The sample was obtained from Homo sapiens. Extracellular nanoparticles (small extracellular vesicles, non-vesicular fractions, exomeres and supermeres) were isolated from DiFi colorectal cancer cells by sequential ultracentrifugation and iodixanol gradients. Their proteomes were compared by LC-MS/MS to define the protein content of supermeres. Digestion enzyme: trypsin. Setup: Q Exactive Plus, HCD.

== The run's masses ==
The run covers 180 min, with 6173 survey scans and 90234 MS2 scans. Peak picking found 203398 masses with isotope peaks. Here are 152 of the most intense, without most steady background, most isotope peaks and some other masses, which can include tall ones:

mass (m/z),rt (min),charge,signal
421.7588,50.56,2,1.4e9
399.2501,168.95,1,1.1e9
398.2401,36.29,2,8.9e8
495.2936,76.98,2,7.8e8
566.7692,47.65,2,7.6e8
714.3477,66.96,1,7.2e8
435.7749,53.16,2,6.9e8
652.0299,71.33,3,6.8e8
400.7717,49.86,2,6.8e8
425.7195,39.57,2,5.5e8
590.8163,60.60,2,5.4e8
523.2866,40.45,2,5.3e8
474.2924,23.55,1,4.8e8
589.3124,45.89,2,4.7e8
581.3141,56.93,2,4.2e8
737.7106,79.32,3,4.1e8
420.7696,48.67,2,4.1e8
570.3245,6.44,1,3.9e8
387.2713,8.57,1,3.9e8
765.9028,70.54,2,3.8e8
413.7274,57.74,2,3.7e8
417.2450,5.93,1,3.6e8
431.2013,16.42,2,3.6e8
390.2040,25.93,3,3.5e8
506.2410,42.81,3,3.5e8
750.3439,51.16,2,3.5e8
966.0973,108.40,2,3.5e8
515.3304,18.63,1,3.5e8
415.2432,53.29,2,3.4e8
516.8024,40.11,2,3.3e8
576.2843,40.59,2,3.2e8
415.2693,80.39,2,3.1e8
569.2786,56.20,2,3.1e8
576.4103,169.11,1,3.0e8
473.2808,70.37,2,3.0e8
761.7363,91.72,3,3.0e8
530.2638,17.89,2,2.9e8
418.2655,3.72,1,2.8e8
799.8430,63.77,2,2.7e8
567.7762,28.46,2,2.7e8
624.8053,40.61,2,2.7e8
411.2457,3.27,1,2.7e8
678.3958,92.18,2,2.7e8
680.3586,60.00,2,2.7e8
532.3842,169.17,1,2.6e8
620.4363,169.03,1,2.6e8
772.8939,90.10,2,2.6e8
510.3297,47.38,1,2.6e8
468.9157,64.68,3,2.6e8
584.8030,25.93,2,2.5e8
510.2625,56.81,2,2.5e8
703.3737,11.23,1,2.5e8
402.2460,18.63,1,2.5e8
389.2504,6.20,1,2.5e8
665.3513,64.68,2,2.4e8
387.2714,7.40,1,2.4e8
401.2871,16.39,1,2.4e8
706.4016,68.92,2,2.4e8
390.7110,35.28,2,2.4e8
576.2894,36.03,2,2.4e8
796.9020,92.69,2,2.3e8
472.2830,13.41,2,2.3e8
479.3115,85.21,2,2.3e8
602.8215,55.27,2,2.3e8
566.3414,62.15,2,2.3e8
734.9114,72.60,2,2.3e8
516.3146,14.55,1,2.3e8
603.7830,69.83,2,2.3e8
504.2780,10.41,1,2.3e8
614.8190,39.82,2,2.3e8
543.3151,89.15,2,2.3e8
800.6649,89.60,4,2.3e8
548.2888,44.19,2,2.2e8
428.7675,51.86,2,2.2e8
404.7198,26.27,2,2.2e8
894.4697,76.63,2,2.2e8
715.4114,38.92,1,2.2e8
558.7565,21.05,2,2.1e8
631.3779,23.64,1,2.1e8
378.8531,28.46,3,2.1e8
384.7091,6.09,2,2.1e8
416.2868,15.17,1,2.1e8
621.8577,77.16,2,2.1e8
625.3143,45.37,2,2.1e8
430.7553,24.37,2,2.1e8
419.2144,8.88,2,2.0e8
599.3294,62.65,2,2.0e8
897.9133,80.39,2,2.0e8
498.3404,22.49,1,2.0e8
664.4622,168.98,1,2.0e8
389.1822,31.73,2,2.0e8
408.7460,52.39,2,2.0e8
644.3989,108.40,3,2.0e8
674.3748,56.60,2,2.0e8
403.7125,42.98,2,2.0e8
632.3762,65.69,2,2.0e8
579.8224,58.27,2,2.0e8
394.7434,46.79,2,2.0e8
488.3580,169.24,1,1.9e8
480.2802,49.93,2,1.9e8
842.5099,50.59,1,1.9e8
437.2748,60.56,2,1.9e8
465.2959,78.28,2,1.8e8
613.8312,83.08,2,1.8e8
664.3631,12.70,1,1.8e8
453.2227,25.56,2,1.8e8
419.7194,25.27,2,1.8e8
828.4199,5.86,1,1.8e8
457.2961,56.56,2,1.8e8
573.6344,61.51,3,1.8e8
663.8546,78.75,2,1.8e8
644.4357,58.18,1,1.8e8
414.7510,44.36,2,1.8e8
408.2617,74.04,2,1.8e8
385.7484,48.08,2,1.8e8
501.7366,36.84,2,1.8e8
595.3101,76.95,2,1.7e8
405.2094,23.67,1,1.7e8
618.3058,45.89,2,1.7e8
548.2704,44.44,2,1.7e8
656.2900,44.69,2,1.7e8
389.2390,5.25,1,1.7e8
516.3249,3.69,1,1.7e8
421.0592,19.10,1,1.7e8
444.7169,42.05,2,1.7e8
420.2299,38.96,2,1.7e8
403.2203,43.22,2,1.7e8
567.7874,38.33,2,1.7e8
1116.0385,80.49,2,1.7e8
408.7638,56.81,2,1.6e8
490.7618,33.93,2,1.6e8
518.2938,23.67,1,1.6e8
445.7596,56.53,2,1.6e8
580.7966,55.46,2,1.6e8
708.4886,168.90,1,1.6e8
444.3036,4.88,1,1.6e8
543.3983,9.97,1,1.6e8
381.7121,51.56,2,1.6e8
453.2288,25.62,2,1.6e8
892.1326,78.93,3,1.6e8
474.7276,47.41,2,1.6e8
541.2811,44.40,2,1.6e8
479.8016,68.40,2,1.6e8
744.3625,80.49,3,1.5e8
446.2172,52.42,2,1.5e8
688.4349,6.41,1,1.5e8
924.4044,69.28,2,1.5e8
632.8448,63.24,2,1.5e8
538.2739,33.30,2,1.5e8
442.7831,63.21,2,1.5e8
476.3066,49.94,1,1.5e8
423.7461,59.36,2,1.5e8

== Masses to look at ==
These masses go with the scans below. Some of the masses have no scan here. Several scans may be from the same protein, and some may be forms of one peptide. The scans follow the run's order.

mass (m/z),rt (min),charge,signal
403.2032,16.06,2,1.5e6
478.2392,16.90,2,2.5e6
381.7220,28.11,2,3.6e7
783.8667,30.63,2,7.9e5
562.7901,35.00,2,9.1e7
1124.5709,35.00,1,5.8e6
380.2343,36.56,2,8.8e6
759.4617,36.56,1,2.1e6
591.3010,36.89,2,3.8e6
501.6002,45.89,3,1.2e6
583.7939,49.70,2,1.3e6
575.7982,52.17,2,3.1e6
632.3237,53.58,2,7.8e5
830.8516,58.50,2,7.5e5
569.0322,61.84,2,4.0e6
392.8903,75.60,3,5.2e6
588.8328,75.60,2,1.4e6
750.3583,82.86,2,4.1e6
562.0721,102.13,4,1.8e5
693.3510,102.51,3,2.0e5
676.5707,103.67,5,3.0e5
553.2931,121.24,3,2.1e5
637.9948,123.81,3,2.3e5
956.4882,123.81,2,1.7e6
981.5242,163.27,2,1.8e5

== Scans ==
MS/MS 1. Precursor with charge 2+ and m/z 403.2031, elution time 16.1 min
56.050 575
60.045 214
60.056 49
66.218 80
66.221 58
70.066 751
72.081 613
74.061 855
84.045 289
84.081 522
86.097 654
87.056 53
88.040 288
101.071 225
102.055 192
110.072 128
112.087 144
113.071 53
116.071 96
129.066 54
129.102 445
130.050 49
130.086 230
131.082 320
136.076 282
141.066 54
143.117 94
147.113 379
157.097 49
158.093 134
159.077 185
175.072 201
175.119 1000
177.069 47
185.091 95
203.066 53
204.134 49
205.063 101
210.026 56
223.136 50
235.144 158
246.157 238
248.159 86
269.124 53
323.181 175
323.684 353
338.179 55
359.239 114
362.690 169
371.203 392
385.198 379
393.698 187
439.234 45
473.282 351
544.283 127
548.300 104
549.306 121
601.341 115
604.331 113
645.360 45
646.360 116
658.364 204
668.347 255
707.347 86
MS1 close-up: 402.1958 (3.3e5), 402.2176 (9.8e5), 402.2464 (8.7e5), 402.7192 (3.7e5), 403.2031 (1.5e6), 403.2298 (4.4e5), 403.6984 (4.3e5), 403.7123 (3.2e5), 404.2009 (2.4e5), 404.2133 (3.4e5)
Likeliest peptide: M(ox)GQNLAR
Confidence: 99%
Protein: Integrin beta-4 (ITGB4, P16144)
Fragment ions: {"imm Q-NH3": 84.05, "imm L/I": 86.10, "imm N": 87.06, "imm Q": 101.07, "imm R-NH3": 112.09, "b2-CH4SO+": 141.07, "y1-NH3+": 158.09, "y1+": 175.12, "a2+": 177.07, "b2+": 205.06, "y2+": 246.16, "b3-CH4SO+": 269.12, "y3+": 359.24, "precursor-CH4SO++": 371.20, "y4+": 473.28, "y5+": 601.34, "y6+": 658.36}

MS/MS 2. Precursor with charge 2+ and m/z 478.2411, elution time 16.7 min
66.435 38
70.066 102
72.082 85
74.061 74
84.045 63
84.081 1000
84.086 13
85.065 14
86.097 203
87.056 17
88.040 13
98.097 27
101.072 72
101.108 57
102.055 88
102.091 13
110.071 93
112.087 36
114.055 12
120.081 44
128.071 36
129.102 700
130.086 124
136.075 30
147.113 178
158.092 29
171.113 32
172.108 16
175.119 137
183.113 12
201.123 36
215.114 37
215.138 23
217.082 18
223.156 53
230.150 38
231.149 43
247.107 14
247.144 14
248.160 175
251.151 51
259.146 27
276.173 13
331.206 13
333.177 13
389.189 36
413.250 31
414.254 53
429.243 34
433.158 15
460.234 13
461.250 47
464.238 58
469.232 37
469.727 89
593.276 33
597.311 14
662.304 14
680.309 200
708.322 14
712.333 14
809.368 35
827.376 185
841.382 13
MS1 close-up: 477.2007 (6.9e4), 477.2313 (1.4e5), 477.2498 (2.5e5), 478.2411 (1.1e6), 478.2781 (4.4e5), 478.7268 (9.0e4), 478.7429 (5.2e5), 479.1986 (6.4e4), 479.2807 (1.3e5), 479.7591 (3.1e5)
Likeliest peptide: KFSESETK
Confidence: 99%
Protein: Serpin B5 (SERPINB5, P36952)
Fragment ions: {"imm T": 74.06, "imm E-H2O": 84.05, "imm K-NH3": 84.08, "a1+": 101.11, "imm E": 102.06, "imm F": 120.08, "y1-H2O+": 129.10, "y1-NH3+": 130.09, "y1+": 147.11, "y2-H2O+": 230.15, "y2+": 248.16, "b2-NH3+": 259.15, "b2+": 276.17, "int(SESE)": 433.16, "y4+": 464.24, "precursor-H2O++": 469.23, "precursor-NH3++": 469.73, "y5+": 593.28, "y6-H2O+": 662.30, "y6+": 680.31, "b6+": 708.32, "b7+": 809.37, "y7+": 827.38}

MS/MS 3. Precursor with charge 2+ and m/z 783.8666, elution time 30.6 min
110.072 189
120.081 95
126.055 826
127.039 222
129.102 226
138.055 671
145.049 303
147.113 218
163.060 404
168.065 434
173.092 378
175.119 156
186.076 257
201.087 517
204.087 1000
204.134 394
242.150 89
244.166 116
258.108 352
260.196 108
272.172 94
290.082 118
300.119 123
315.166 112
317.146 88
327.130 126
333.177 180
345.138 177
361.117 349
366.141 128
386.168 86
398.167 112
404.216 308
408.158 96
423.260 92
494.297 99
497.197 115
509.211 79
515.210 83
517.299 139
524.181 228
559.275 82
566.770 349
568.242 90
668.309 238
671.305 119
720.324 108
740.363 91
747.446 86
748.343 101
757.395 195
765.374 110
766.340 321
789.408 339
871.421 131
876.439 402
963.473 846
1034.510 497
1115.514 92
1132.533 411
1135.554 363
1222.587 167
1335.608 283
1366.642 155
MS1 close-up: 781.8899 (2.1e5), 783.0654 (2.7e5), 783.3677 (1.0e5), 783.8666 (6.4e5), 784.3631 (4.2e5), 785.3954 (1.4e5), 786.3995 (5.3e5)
Likeliest peptide: AEGSSTASSGSQLAEGK
Confidence: 99%
Protein: Constitutive coactivator of PPAR-gamma-like protein 1 (FAM120A, Q9NZB2)
Fragment ions: {"y1-H2O+": 129.10, "y1+": 147.11, "a2+": 173.09, "b2+": 201.09, "y2+": 204.13, "b3+": 258.11, "y3-H2O+": 315.17, "a4+": 317.15, "b4-H2O+": 327.13, "y3+": 333.18, "b4+": 345.14, "y4+": 404.22, "b6-H2O+": 515.21, "y5+": 517.30, "y12-H2O++": 559.28, "y16++": 748.34, "y8+": 789.41, "y9+": 876.44, "y10+": 963.47, "y11+": 1034.51, "y12+": 1135.55, "y13+": 1222.59, "y15+": 1366.64}

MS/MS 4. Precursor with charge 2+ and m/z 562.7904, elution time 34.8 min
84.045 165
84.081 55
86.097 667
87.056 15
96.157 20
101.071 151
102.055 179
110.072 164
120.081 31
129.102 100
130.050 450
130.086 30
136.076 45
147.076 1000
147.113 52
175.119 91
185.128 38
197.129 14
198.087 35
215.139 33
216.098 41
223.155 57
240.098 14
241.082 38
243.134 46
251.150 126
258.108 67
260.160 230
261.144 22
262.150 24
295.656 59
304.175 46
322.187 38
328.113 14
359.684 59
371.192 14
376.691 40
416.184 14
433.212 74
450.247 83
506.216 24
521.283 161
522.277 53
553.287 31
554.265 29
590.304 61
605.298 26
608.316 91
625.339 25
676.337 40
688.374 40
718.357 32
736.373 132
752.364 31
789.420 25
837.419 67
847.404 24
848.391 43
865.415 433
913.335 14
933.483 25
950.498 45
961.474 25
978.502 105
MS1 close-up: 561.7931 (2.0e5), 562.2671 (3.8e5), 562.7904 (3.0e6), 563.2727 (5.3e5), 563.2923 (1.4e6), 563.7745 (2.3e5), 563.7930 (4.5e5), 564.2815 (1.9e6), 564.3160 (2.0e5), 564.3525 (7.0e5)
Likeliest peptide: HLAQASQELQ
Confidence: 99%
Protein: Proprotein convertase subtilisin/kexin type 9 (PCSK9, Q8NBP7)
Fragment ions: {"imm E-H2O": 84.05, "imm L/I": 86.10, "imm Q": 101.07, "imm E": 102.06, "imm H": 110.07, "y1-NH3+": 130.05, "y1+": 147.08, "int(LA)": 185.13, "int(SQ-H2O)": 198.09, "int(SQ)": 216.10, "a2+": 223.16, "int(QE-H2O)": 240.10, "y2-NH3+": 243.13, "b2+": 251.15, "int(QE)": 258.11, "y2+": 260.16, "b5++": 261.14, "b6-H2O++": 295.66, "b3-H2O+": 304.18, "b3+": 322.19, "b7-H2O++": 359.68, "y3-H2O+": 371.19, "b8++": 433.21, "b4+": 450.25, "b5+": 521.28, "b6-H2O+": 590.30, "b6+": 608.32, "b7-H2O+": 718.36, "b7+": 736.37, "a8+": 837.42, "b8-H2O+": 847.40, "b8-NH3+": 848.39, "b8+": 865.42, "b9-NH3+": 961.47, "b9+": 978.50}

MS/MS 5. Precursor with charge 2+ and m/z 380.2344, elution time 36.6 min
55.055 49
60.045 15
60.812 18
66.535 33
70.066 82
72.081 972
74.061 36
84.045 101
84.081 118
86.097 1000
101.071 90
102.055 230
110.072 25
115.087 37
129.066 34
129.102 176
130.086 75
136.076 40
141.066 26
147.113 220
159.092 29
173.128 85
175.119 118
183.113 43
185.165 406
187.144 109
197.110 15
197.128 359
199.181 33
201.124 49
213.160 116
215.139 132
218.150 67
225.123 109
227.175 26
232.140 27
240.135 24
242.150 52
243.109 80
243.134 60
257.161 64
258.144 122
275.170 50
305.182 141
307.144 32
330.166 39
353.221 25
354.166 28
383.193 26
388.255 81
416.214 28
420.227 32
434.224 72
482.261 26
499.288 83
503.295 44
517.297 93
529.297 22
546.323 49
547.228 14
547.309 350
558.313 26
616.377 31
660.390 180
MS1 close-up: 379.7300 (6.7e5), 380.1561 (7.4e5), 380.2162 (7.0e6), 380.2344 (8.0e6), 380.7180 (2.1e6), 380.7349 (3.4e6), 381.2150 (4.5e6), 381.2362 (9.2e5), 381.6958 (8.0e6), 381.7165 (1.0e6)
Likeliest peptide: VLLESAK
Confidence: 99%
Protein: Heparan-sulfate 6-O-sulfotransferase 2 (HS6ST2, Q96MM7)
Fragment ions: {"imm S": 60.05, "imm V": 72.08, "imm E-H2O": 84.05, "imm K-NH3": 84.08, "imm L/I": 86.10, "imm E": 102.06, "y1-H2O+": 129.10, "y1-NH3+": 130.09, "y1+": 147.11, "a2+": 185.17, "int(LL-CO)": 199.18, "y2-NH3+": 201.12, "b2+": 213.16, "int(LE-CO)": 215.14, "y2+": 218.15, "int(LE-H2O)": 225.12, "int(LL)": 227.18, "int(LE)": 243.13, "y3+": 305.18, "int(LES)": 330.17, "y4-H2O+": 416.21, "y4+": 434.22, "y5-H2O+": 529.30, "y5+": 547.31, "y6+": 660.39}

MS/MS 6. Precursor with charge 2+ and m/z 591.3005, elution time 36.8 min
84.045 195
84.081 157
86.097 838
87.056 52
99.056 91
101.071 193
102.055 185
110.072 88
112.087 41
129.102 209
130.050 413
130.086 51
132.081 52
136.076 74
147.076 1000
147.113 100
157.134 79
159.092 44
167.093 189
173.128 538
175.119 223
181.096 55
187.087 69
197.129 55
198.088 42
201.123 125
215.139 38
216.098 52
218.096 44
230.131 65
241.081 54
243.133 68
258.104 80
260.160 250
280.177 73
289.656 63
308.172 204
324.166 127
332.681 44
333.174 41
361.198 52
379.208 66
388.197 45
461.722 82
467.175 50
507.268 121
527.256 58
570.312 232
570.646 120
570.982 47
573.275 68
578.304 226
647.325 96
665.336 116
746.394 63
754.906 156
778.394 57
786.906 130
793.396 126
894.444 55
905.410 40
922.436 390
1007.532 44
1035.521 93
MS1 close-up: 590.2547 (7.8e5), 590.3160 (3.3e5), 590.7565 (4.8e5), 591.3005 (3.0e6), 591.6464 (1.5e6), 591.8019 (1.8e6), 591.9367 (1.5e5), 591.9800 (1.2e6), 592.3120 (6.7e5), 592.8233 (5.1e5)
Relative to scan 4, this peptide measures about 57.02 Da heavier. The peaks in common include scan 4's y1+ and y2+. Shifted by that mass, divided by the ion's charge: scan 4's b2+ to 308.17, b3+ to 379.21, b4+ to 507.27, b5+ to 578.30, b5++ to 289.66.
Likeliest peptide: H(cam)LAQASQELQ
Confidence: 60%
Alternatives: (cam)-HLAQASQELQ [10%]
Protein: Proprotein convertase subtilisin/kexin type 9 (PCSK9, Q8NBP7), if the peptide is right
Fragment ions (top candidate): {"imm E-H2O": 84.05, "imm L/I": 86.10, "imm Q": 101.07, "imm E": 102.06, "imm H": 110.07, "y1-NH3+": 130.05, "y1+": 147.08, "a1+": 167.09, "int(SQ-H2O)": 198.09, "int(SQ)": 216.10, "y2-NH3+": 243.13, "y2+": 260.16, "a2+": 280.18, "b5++": 289.66, "b2+": 308.17, "b6-H2O++": 324.17, "b6++": 333.17, "b3-H2O+": 361.20, "b3+": 379.21, "b7-H2O++": 388.20, "b8++": 461.72, "b4+": 507.27, "b5+": 578.30, "b6-H2O+": 647.33, "b6+": 665.34, "b7+": 793.40, "a8+": 894.44, "b8-NH3+": 905.41, "b8+": 922.44, "a9+": 1007.53, "b9+": 1035.52}

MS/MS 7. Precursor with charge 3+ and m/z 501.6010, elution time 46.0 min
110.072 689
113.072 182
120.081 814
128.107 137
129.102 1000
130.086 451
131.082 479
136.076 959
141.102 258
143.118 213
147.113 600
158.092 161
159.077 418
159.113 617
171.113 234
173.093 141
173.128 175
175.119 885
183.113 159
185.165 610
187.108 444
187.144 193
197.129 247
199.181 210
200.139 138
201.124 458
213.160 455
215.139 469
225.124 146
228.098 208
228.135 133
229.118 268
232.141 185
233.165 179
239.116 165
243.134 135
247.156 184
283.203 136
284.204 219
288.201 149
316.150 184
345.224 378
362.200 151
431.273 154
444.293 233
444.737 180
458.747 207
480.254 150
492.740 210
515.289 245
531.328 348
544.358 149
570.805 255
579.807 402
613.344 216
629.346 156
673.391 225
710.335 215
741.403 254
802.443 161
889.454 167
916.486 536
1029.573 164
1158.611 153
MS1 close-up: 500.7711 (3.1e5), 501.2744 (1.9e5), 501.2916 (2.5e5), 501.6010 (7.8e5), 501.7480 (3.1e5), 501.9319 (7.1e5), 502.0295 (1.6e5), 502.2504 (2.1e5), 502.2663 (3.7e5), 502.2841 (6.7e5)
Likeliest peptide: ASSVEINEEIQKR
Confidence: 99%
Protein: Heparan-sulfate 6-O-sulfotransferase 2 (HS6ST2, Q96MM7)
Fragment ions: {"a2+": 131.08, "y1-NH3+": 158.09, "b2+": 159.08, "y1+": 175.12, "b3-H2O+": 228.10, "int(SVE)": 316.15, "y3+": 431.27, "y7++": 458.75, "y8++": 515.29, "y4+": 544.36, "y9-H2O++": 570.81, "y9++": 579.81, "y10++": 629.35, "y6+": 802.44, "y7+": 916.49, "y8+": 1029.57, "y9+": 1158.61}
Looks chimeric with: ITHQIVDRPGQQTSVIGR, charge 4, m/z 502.03; its peaks: b2+ 215.14, y2+ 232.14, y3+ 345.22, y4+ 444.29, b4+ 480.25, y5+ 531.33

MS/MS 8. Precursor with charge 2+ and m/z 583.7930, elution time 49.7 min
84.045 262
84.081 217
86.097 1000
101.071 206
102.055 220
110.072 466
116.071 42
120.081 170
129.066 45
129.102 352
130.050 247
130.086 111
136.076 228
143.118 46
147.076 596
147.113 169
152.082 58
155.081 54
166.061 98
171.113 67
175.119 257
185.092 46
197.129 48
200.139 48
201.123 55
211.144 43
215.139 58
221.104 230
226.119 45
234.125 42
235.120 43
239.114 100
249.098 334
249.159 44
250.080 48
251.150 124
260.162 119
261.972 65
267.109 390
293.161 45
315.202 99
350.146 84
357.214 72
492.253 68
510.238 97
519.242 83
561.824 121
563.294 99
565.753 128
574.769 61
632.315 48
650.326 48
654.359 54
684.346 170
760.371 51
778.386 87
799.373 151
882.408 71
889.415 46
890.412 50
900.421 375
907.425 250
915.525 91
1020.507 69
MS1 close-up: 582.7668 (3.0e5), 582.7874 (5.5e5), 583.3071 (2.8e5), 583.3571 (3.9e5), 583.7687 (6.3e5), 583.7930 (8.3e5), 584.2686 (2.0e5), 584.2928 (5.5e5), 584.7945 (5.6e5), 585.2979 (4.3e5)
Likeliest peptide: no confident match

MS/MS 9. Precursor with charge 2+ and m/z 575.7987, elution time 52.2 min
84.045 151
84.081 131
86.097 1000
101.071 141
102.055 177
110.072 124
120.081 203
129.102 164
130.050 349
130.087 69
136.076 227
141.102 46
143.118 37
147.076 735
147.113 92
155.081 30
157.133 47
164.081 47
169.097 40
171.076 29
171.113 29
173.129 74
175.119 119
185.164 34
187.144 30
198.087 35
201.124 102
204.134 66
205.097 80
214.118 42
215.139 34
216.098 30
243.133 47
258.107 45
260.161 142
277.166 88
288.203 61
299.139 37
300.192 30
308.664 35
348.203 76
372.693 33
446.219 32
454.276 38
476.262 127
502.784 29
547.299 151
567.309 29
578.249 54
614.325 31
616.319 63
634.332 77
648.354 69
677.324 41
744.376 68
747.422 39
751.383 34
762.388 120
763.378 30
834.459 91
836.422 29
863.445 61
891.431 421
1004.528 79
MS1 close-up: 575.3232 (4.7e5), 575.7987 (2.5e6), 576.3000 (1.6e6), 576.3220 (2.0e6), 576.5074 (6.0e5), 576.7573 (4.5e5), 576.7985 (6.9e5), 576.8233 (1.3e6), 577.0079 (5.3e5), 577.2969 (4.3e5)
Against scan 4, this peptide measures about 26.02 Da heavier. Shared peaks include scan 4's y1+ and y2+. Moved by the same mass: that scan's b2+ to 277.17, b3+ to 348.20, b4+ to 476.26, b5+ to 547.30, b6+ to 634.33.
Likeliest peptide: (+26)-HLAQASQELQ
Confidence: 85%
Protein: Proprotein convertase subtilisin/kexin type 9 (PCSK9, Q8NBP7)
Fragment ions: {"imm E-H2O": 84.05, "imm L/I": 86.10, "imm Q": 101.07, "imm E": 102.06, "imm H": 110.07, "y1-NH3+": 130.05, "y1+": 147.08, "b1+": 164.08, "int(SQ-H2O)": 198.09, "int(SQ)": 216.10, "y2-NH3+": 243.13, "int(QE)": 258.11, "y2+": 260.16, "b2+": 277.17, "b6-H2O++": 308.66, "b3+": 348.20, "b7-H2O++": 372.69, "b8++": 446.22, "b4+": 476.26, "b5+": 547.30, "b6-H2O+": 616.32, "b6+": 634.33, "b7-H2O+": 744.38, "b7+": 762.39, "b8+": 891.43}

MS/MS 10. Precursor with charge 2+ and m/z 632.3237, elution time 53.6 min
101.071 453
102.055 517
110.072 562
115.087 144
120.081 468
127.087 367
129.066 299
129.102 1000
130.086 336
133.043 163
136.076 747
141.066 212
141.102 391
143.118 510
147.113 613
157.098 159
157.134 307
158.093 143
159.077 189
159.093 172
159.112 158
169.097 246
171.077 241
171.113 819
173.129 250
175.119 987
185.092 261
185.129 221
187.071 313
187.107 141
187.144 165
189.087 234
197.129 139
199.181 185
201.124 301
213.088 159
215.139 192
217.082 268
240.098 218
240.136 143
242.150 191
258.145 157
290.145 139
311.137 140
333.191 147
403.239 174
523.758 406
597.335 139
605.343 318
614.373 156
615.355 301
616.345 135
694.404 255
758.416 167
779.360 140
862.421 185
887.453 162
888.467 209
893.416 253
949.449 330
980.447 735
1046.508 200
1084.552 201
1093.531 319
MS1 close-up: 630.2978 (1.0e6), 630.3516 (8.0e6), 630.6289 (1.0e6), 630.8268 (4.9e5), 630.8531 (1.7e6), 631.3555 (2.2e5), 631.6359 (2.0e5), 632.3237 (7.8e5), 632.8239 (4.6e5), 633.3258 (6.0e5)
Likeliest peptide: VALSNM(diox)NVIDR
Confidence: 90%
Protein: Puromycin-sensitive aminopeptidase (NPEPPS, P55786) (or a close relative)
Fragment ions: {"a2+": 143.12, "y1-NH3+": 158.09, "b2+": 171.11, "y1+": 175.12, "y2+": 290.15, "y5+": 616.35, "y7+": 893.42, "y8+": 980.45, "y9+": 1093.53}

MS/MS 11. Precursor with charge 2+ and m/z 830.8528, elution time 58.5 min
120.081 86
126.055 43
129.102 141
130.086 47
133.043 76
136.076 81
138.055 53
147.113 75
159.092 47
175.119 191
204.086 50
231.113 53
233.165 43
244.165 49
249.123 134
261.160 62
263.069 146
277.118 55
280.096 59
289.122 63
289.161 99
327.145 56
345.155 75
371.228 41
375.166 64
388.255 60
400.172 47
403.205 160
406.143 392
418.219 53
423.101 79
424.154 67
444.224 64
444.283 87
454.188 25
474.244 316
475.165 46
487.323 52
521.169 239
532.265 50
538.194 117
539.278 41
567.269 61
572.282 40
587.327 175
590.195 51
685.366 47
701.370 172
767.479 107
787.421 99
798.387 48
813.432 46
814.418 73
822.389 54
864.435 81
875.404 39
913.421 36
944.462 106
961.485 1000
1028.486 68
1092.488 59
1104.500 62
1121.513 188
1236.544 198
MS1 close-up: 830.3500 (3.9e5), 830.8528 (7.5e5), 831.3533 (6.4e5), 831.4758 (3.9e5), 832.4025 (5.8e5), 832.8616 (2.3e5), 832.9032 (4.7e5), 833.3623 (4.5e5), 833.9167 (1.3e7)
Likeliest peptide: EFM(ox)DC(cam)PYNLANNR with an M+1 precursor
Confidence: 99%
Protein: Heparan-sulfate 6-O-sulfotransferase 2 (HS6ST2, Q96MM7) (or a close relative)
Fragment ions: {"imm F": 120.08, "imm C(cam)": 133.04, "imm Y": 136.08, "y1+": 175.12, "a2+": 249.12, "int(M(ox)D)": 263.07, "b2+": 277.12, "y2+": 289.16, "int(PYN)": 375.17, "y3+": 403.21, "b3-H2O+": 406.14, "int(M(ox)DC(cam))": 423.10, "b3+": 424.15, "y4+": 474.24, "b4-H2O+": 521.17, "y5+": 587.33, "y6+": 701.37, "y7+": 864.44, "y8-NH3+": 944.46, "y8+": 961.49, "y9+": 1121.51, "y10+": 1236.54}

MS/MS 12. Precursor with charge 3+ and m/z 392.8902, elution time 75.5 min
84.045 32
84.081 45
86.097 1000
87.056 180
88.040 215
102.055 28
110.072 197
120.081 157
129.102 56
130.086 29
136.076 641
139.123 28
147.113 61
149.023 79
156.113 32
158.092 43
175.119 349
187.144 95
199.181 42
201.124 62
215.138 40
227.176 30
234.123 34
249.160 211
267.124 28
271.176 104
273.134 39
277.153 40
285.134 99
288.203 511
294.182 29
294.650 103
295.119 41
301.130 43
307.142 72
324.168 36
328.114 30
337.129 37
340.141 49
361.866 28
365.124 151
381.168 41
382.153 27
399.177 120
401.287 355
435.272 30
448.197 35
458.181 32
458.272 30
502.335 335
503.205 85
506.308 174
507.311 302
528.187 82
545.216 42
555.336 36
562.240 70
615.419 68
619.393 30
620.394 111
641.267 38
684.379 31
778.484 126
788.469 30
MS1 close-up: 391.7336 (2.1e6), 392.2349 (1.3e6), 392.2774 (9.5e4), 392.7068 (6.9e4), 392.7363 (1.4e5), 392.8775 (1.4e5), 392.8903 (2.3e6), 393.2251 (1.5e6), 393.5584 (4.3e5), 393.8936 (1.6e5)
Likeliest peptide: NFHYITILR
Confidence: 99%
Protein: Heparan-sulfate 6-O-sulfotransferase 2 (HS6ST2, Q96MM7)
Fragment ions: {"imm L/I": 86.10, "a1+": 87.06, "imm H": 110.07, "imm F": 120.08, "imm Y": 136.08, "y1-NH3+": 158.09, "y1+": 175.12, "int(IT-CO)": 187.14, "int(IL-CO)": 199.18, "int(IT)": 215.14, "int(IL)": 227.18, "a2+": 234.12, "int(YI-CO)": 249.16, "y2-NH3+": 271.18, "int(HY-CO)": 273.13, "int(YI)": 277.15, "int(FH)": 285.13, "y2+": 288.20, "int(HY)": 301.13, "b3-H2O+": 381.17, "b3-NH3+": 382.15, "b3+": 399.18, "y3+": 401.29, "int(FHY)": 448.20, "y7++": 458.27, "y4+": 502.34, "b4-NH3+": 545.22, "b4+": 562.24, "y5+": 615.42, "y6+": 778.48}

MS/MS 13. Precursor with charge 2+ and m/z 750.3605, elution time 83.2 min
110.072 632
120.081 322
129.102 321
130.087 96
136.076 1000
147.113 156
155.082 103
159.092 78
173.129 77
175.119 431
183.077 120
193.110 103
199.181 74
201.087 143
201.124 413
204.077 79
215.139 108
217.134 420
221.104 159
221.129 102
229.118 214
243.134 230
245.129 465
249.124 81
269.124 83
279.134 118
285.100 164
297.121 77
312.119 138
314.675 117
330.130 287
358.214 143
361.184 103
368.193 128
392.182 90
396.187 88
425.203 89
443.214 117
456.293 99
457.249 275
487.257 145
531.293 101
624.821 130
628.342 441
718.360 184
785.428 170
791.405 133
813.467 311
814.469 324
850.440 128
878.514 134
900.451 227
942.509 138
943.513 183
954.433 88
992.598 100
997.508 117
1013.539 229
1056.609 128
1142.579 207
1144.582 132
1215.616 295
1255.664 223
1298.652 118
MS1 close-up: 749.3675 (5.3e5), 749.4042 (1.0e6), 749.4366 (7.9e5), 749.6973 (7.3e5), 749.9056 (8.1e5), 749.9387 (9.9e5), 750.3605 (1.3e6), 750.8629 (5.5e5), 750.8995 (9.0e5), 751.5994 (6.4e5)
Likeliest peptide: HM(ox)AFFGLTEFQR
Confidence: 90%
Protein: Heparan-sulfate 6-O-sulfotransferase 2 (HS6ST2, Q96MM7)
Fragment ions: {"imm H": 110.07, "imm F": 120.08, "y1+": 175.12, "b2-CH4SO+": 221.10, "b2+": 285.10, "precursor-CH4SO++": 718.36, "y7+": 850.44, "y8+": 997.51, "y9+": 1144.58, "y10+": 1215.62, "y11-CH4SO+": 1298.65}

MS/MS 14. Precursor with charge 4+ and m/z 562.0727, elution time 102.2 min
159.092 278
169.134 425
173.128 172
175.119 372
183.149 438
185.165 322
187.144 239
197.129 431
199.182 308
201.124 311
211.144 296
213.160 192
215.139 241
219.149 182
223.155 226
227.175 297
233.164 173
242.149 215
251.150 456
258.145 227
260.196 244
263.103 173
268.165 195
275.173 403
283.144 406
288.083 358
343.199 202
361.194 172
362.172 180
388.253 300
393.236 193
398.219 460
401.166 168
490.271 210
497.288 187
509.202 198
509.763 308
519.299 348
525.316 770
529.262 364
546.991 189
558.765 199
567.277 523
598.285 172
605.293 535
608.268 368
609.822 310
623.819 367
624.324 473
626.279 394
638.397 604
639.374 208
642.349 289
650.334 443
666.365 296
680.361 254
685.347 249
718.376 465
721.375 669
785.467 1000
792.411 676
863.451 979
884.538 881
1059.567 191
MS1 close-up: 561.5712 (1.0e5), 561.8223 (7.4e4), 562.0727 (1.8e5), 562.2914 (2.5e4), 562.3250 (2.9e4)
Likeliest peptide: KVDFDIKGDDLIVFLHIQK with an M+2 precursor
Confidence: 99%
Protein: Heparan-sulfate 6-O-sulfotransferase 2 (HS6ST2, Q96MM7)
Fragment ions: {"b2-NH3+": 211.14, "y2-NH3+": 258.15, "y2+": 275.17, "int(GDD)": 288.08, "b3+": 343.20, "int(VDF)": 362.17, "y3+": 388.25, "y6++": 393.24, "int(FLH)": 398.22, "int(GDDL)": 401.17, "b4+": 490.27, "int(VFLH)": 497.29, "b9++": 509.76, "y4+": 525.32, "y14+++": 546.99, "b10-NH3++": 558.77, "b10++": 567.28, "b5+": 605.29, "b11++": 623.82, "b11++ isotope": 624.32, "y5+": 638.40, "b12++": 680.36, "b6+": 718.38, "b13-NH3++": 721.38, "y6+": 785.47, "y7+": 884.54}

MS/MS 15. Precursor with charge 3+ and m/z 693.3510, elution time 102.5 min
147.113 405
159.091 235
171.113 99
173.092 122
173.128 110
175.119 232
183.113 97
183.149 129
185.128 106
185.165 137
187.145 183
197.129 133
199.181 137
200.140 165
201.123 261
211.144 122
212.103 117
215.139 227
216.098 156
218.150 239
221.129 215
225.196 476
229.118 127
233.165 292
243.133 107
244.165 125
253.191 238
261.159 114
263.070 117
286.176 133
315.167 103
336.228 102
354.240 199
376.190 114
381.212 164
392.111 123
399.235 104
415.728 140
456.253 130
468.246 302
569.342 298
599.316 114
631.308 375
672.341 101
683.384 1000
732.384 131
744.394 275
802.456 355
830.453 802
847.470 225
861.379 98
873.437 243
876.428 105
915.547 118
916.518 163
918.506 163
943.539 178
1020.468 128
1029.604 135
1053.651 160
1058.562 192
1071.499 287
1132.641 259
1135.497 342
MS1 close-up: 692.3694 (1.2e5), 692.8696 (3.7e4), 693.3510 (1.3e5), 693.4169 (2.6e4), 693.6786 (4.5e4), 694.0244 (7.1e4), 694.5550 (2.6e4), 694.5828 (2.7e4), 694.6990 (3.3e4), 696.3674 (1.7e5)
Likeliest peptide: RIEGLNFLDM(ox)ELYSYAK
Confidence: 99%
Protein: Heparan-sulfate 6-O-sulfotransferase 2 (HS6ST2, Q96MM7)
Fragment ions: {"y1+": 147.11, "int(GL)": 171.11, "y2-H2O+": 200.14, "y2-NH3+": 201.12, "int(IE-CO)": 215.14, "y2+": 218.15, "int(LD)": 229.12, "int(FL-CO)": 233.17, "int(IE)": 243.13, "int(FL)": 261.16, "int(DM(ox))": 263.07, "y3+": 381.21, "int(DM(ox)E)": 392.11, "b3+": 399.24, "b7++": 415.73, "b4+": 456.25, "y4+": 468.25, "b5+": 569.34, "y5+": 631.31, "b6+": 683.38, "y6+": 744.39, "a7+": 802.46, "b7+": 830.45, "y7+": 873.44, "a8+": 915.55, "b8+": 943.54, "y8+": 1020.47, "b9+": 1058.56, "y9-CH4SO+": 1071.50, "y9+": 1135.50}

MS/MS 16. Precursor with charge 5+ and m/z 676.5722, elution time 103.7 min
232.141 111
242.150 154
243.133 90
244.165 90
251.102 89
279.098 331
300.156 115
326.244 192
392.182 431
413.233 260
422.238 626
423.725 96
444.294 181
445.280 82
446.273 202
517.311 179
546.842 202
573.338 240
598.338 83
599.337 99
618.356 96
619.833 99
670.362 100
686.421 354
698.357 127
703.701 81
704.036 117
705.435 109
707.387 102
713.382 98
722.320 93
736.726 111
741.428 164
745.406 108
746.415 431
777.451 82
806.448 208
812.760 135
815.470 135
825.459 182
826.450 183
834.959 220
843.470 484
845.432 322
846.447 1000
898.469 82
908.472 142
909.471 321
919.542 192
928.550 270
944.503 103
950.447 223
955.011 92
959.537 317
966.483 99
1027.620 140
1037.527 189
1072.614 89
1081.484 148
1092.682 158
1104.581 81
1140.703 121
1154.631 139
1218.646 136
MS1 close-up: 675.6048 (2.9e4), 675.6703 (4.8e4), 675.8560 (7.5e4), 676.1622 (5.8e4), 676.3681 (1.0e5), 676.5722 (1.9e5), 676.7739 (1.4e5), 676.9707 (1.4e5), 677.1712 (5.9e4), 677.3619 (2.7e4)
Likeliest peptide: VPLFIRPEDDDEKQLLVEAIDVPAGTATLGR with an M+1 precursor
Confidence: 90%
Protein: Integrin beta-4 (ITGB4, P16144)
Fragment ions: {"y2+": 232.14, "int(VEA)": 300.16, "int(LLV)": 326.24, "y9-H2O++": 413.23, "y9++": 422.24, "y4+": 446.27, "y5+": 517.31, "y6+": 618.36, "b19+++": 736.73, "y8+": 746.42, "b21+++": 812.76, "y9-H2O+": 825.46, "y9-NH3+": 826.45, "y9+": 843.47, "b15++": 898.47, "b16++": 955.01, "b19++": 1104.58, "b21++": 1218.65}

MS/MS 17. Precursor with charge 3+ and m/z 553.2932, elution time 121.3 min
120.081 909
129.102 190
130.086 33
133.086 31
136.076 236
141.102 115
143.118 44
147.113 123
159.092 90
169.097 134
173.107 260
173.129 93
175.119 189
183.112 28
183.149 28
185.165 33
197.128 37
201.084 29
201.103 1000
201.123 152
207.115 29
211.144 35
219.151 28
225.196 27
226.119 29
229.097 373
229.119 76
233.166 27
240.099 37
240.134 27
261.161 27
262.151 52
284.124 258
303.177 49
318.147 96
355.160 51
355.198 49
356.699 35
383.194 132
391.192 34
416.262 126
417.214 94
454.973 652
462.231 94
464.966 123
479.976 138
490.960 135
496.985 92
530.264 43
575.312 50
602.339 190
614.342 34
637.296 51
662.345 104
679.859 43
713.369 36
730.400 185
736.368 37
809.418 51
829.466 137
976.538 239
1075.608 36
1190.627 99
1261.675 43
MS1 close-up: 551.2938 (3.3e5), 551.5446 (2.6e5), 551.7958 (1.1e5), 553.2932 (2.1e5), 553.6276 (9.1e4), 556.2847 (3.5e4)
Likeliest peptide: (+26)-QYVYGVLFSLAESR
Confidence: 75%
Protein: Constitutive coactivator of PPAR-gamma-like protein 1 (FAM120A, Q9NZB2), if the peptide is right
Fragment ions: {"imm F": 120.08, "imm Y": 136.08, "y1+": 175.12, "y2+": 262.15, "b2+": 318.15, "y3+": 391.19, "b3+": 417.21, "y4+": 462.23, "y5+": 575.31, "b5+": 637.30, "y6+": 662.35, "b6+": 736.37, "y7+": 809.42}

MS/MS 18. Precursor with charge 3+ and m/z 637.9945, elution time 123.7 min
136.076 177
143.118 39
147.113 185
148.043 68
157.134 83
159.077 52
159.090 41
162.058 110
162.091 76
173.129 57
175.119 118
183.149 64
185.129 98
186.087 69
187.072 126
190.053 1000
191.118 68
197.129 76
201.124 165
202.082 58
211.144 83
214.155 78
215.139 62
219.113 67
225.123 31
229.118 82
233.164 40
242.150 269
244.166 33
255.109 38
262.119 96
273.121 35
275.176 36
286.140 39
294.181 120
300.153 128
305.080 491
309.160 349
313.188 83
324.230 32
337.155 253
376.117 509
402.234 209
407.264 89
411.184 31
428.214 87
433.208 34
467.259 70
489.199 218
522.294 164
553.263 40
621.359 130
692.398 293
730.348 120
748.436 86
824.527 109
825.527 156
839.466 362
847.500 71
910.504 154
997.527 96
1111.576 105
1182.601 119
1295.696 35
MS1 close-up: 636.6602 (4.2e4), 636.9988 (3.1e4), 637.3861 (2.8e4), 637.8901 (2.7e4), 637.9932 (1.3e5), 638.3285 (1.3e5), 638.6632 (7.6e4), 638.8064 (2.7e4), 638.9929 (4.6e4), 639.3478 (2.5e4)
Likeliest peptide: (ac)-M(ox)DALQLANSAFAVDLFK
Confidence: 99%
Protein: Serpin B5 (SERPINB5, P36952)
Fragment ions: {"y1+": 147.11, "int(AL-CO)": 157.13, "int(SA)": 159.08, "a1+": 162.06, "int(AL)": 185.13, "int(AN)": 186.09, "int(DA)": 187.07, "b1+": 190.05, "int(AF-CO)": 191.12, "int(DL-CO)": 201.12, "int(NS)": 202.08, "int(LQ-CO)": 214.16, "int(AF)": 219.11, "int(DL)": 229.12, "int(LQ)": 242.15, "int(ANS-H2O)": 255.11, "int(ANS)": 273.12, "int(AVD)": 286.14, "y2+": 294.18, "int(DAL)": 300.15, "b2+": 305.08, "int(ALQ)": 313.19, "b3+": 376.12, "y3+": 407.26, "int(DALQ)": 428.21, "int(FAVD)": 433.21, "b4+": 489.20, "y4+": 522.29, "b5-CH4SO+": 553.26, "y5+": 621.36, "y6+": 692.40, "b6+": 730.35, "y7+": 839.47, "y8+": 910.50, "y9+": 997.53, "y10+": 1111.58, "y11+": 1182.60, "y12+": 1295.70}

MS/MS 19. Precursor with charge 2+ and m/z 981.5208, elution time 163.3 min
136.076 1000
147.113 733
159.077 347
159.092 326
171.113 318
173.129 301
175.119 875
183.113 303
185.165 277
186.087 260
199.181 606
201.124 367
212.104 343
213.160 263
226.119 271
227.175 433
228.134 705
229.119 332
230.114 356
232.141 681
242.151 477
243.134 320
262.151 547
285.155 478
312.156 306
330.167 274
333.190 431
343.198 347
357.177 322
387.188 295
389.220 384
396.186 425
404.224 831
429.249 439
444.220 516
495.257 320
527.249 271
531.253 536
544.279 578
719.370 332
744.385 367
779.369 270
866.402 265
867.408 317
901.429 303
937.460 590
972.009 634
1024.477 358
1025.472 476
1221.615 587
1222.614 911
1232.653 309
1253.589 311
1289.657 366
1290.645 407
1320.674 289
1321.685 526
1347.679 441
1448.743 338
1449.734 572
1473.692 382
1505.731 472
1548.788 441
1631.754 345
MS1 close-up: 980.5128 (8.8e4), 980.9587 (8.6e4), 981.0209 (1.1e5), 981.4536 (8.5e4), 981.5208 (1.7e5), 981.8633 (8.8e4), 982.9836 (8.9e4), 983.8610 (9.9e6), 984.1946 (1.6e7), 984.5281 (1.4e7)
Likeliest peptide: unknown
Several fragments fit a peptide of similar m/z: QGVQVQVSTSNISSLEGAR, charge 2, m/z 980.52; its peaks: y1+ 175.12, b2+ 186.09, b3+ 285.16, y7+ 719.37, y12+ 1221.62, y13+ 1320.67, y14+ 1448.74

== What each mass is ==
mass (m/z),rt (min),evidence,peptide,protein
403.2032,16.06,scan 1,M(ox)GQNLAR,ITGB4
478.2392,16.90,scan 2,KFSESETK,SERPINB5
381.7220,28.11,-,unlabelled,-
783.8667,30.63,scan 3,AEGSSTASSGSQLAEGK,FAM120A
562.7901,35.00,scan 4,HLAQASQELQ,PCSK9
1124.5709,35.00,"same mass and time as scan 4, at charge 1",HLAQASQELQ,PCSK9
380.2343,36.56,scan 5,VLLESAK,HS6ST2
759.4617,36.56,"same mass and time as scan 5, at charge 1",VLLESAK,HS6ST2
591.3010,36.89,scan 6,H(cam)LAQASQELQ (uncertain),"PCSK9, if the peptide is right"
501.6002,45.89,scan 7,ASSVEINEEIQKR,HS6ST2
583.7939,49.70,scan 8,unlabelled,-
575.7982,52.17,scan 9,(+26)-HLAQASQELQ,PCSK9
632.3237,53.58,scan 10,VALSNM(diox)NVIDR,NPEPPS (or a close relative)
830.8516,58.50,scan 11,EFM(ox)DC(cam)PYNLANNR with an M+1 precursor,HS6ST2 (or a close relative)
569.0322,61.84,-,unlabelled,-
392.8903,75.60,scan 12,NFHYITILR,HS6ST2
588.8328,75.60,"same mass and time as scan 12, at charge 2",NFHYITILR,HS6ST2
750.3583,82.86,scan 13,HM(ox)AFFGLTEFQR,HS6ST2
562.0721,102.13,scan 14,KVDFDIKGDDLIVFLHIQK with an M+2 precursor,HS6ST2
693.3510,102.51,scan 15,RIEGLNFLDM(ox)ELYSYAK,HS6ST2
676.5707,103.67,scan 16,VPLFIRPEDDDEKQLLVEAIDVPAGTATLGR with an M+1 precursor,ITGB4
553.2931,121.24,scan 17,(+26)-QYVYGVLFSLAESR (uncertain),"FAM120A, if the peptide is right"
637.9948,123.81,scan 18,(ac)-M(ox)DALQLANSAFAVDLFK,SERPINB5
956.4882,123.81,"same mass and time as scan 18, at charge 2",(ac)-M(ox)DALQLANSAFAVDLFK,SERPINB5
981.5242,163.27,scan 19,unlabelled,-

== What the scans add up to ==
- Scans 1 and 16: 2 peptides of Integrin beta-4 (ITGB4, P16144). These scans cover residues 152-158 and 946-976 of its 1822 residues.
- Scans 2 and 18: 2 peptides of Serpin B5 (SERPINB5, P36952). These scans cover residues 1-17 and 174-181 of its 375 residues.
- Scans 5, 7, 11, 12, 13, 14 and 15: 7 peptides of Heparan-sulfate 6-O-sulfotransferase 2 (HS6ST2, Q96MM7). These scans cover residues 218-236, 317-325, 377-389, 416-422, 427-438 and 464-492 of its 605 residues. 1 of the peptides could also come from a close relative.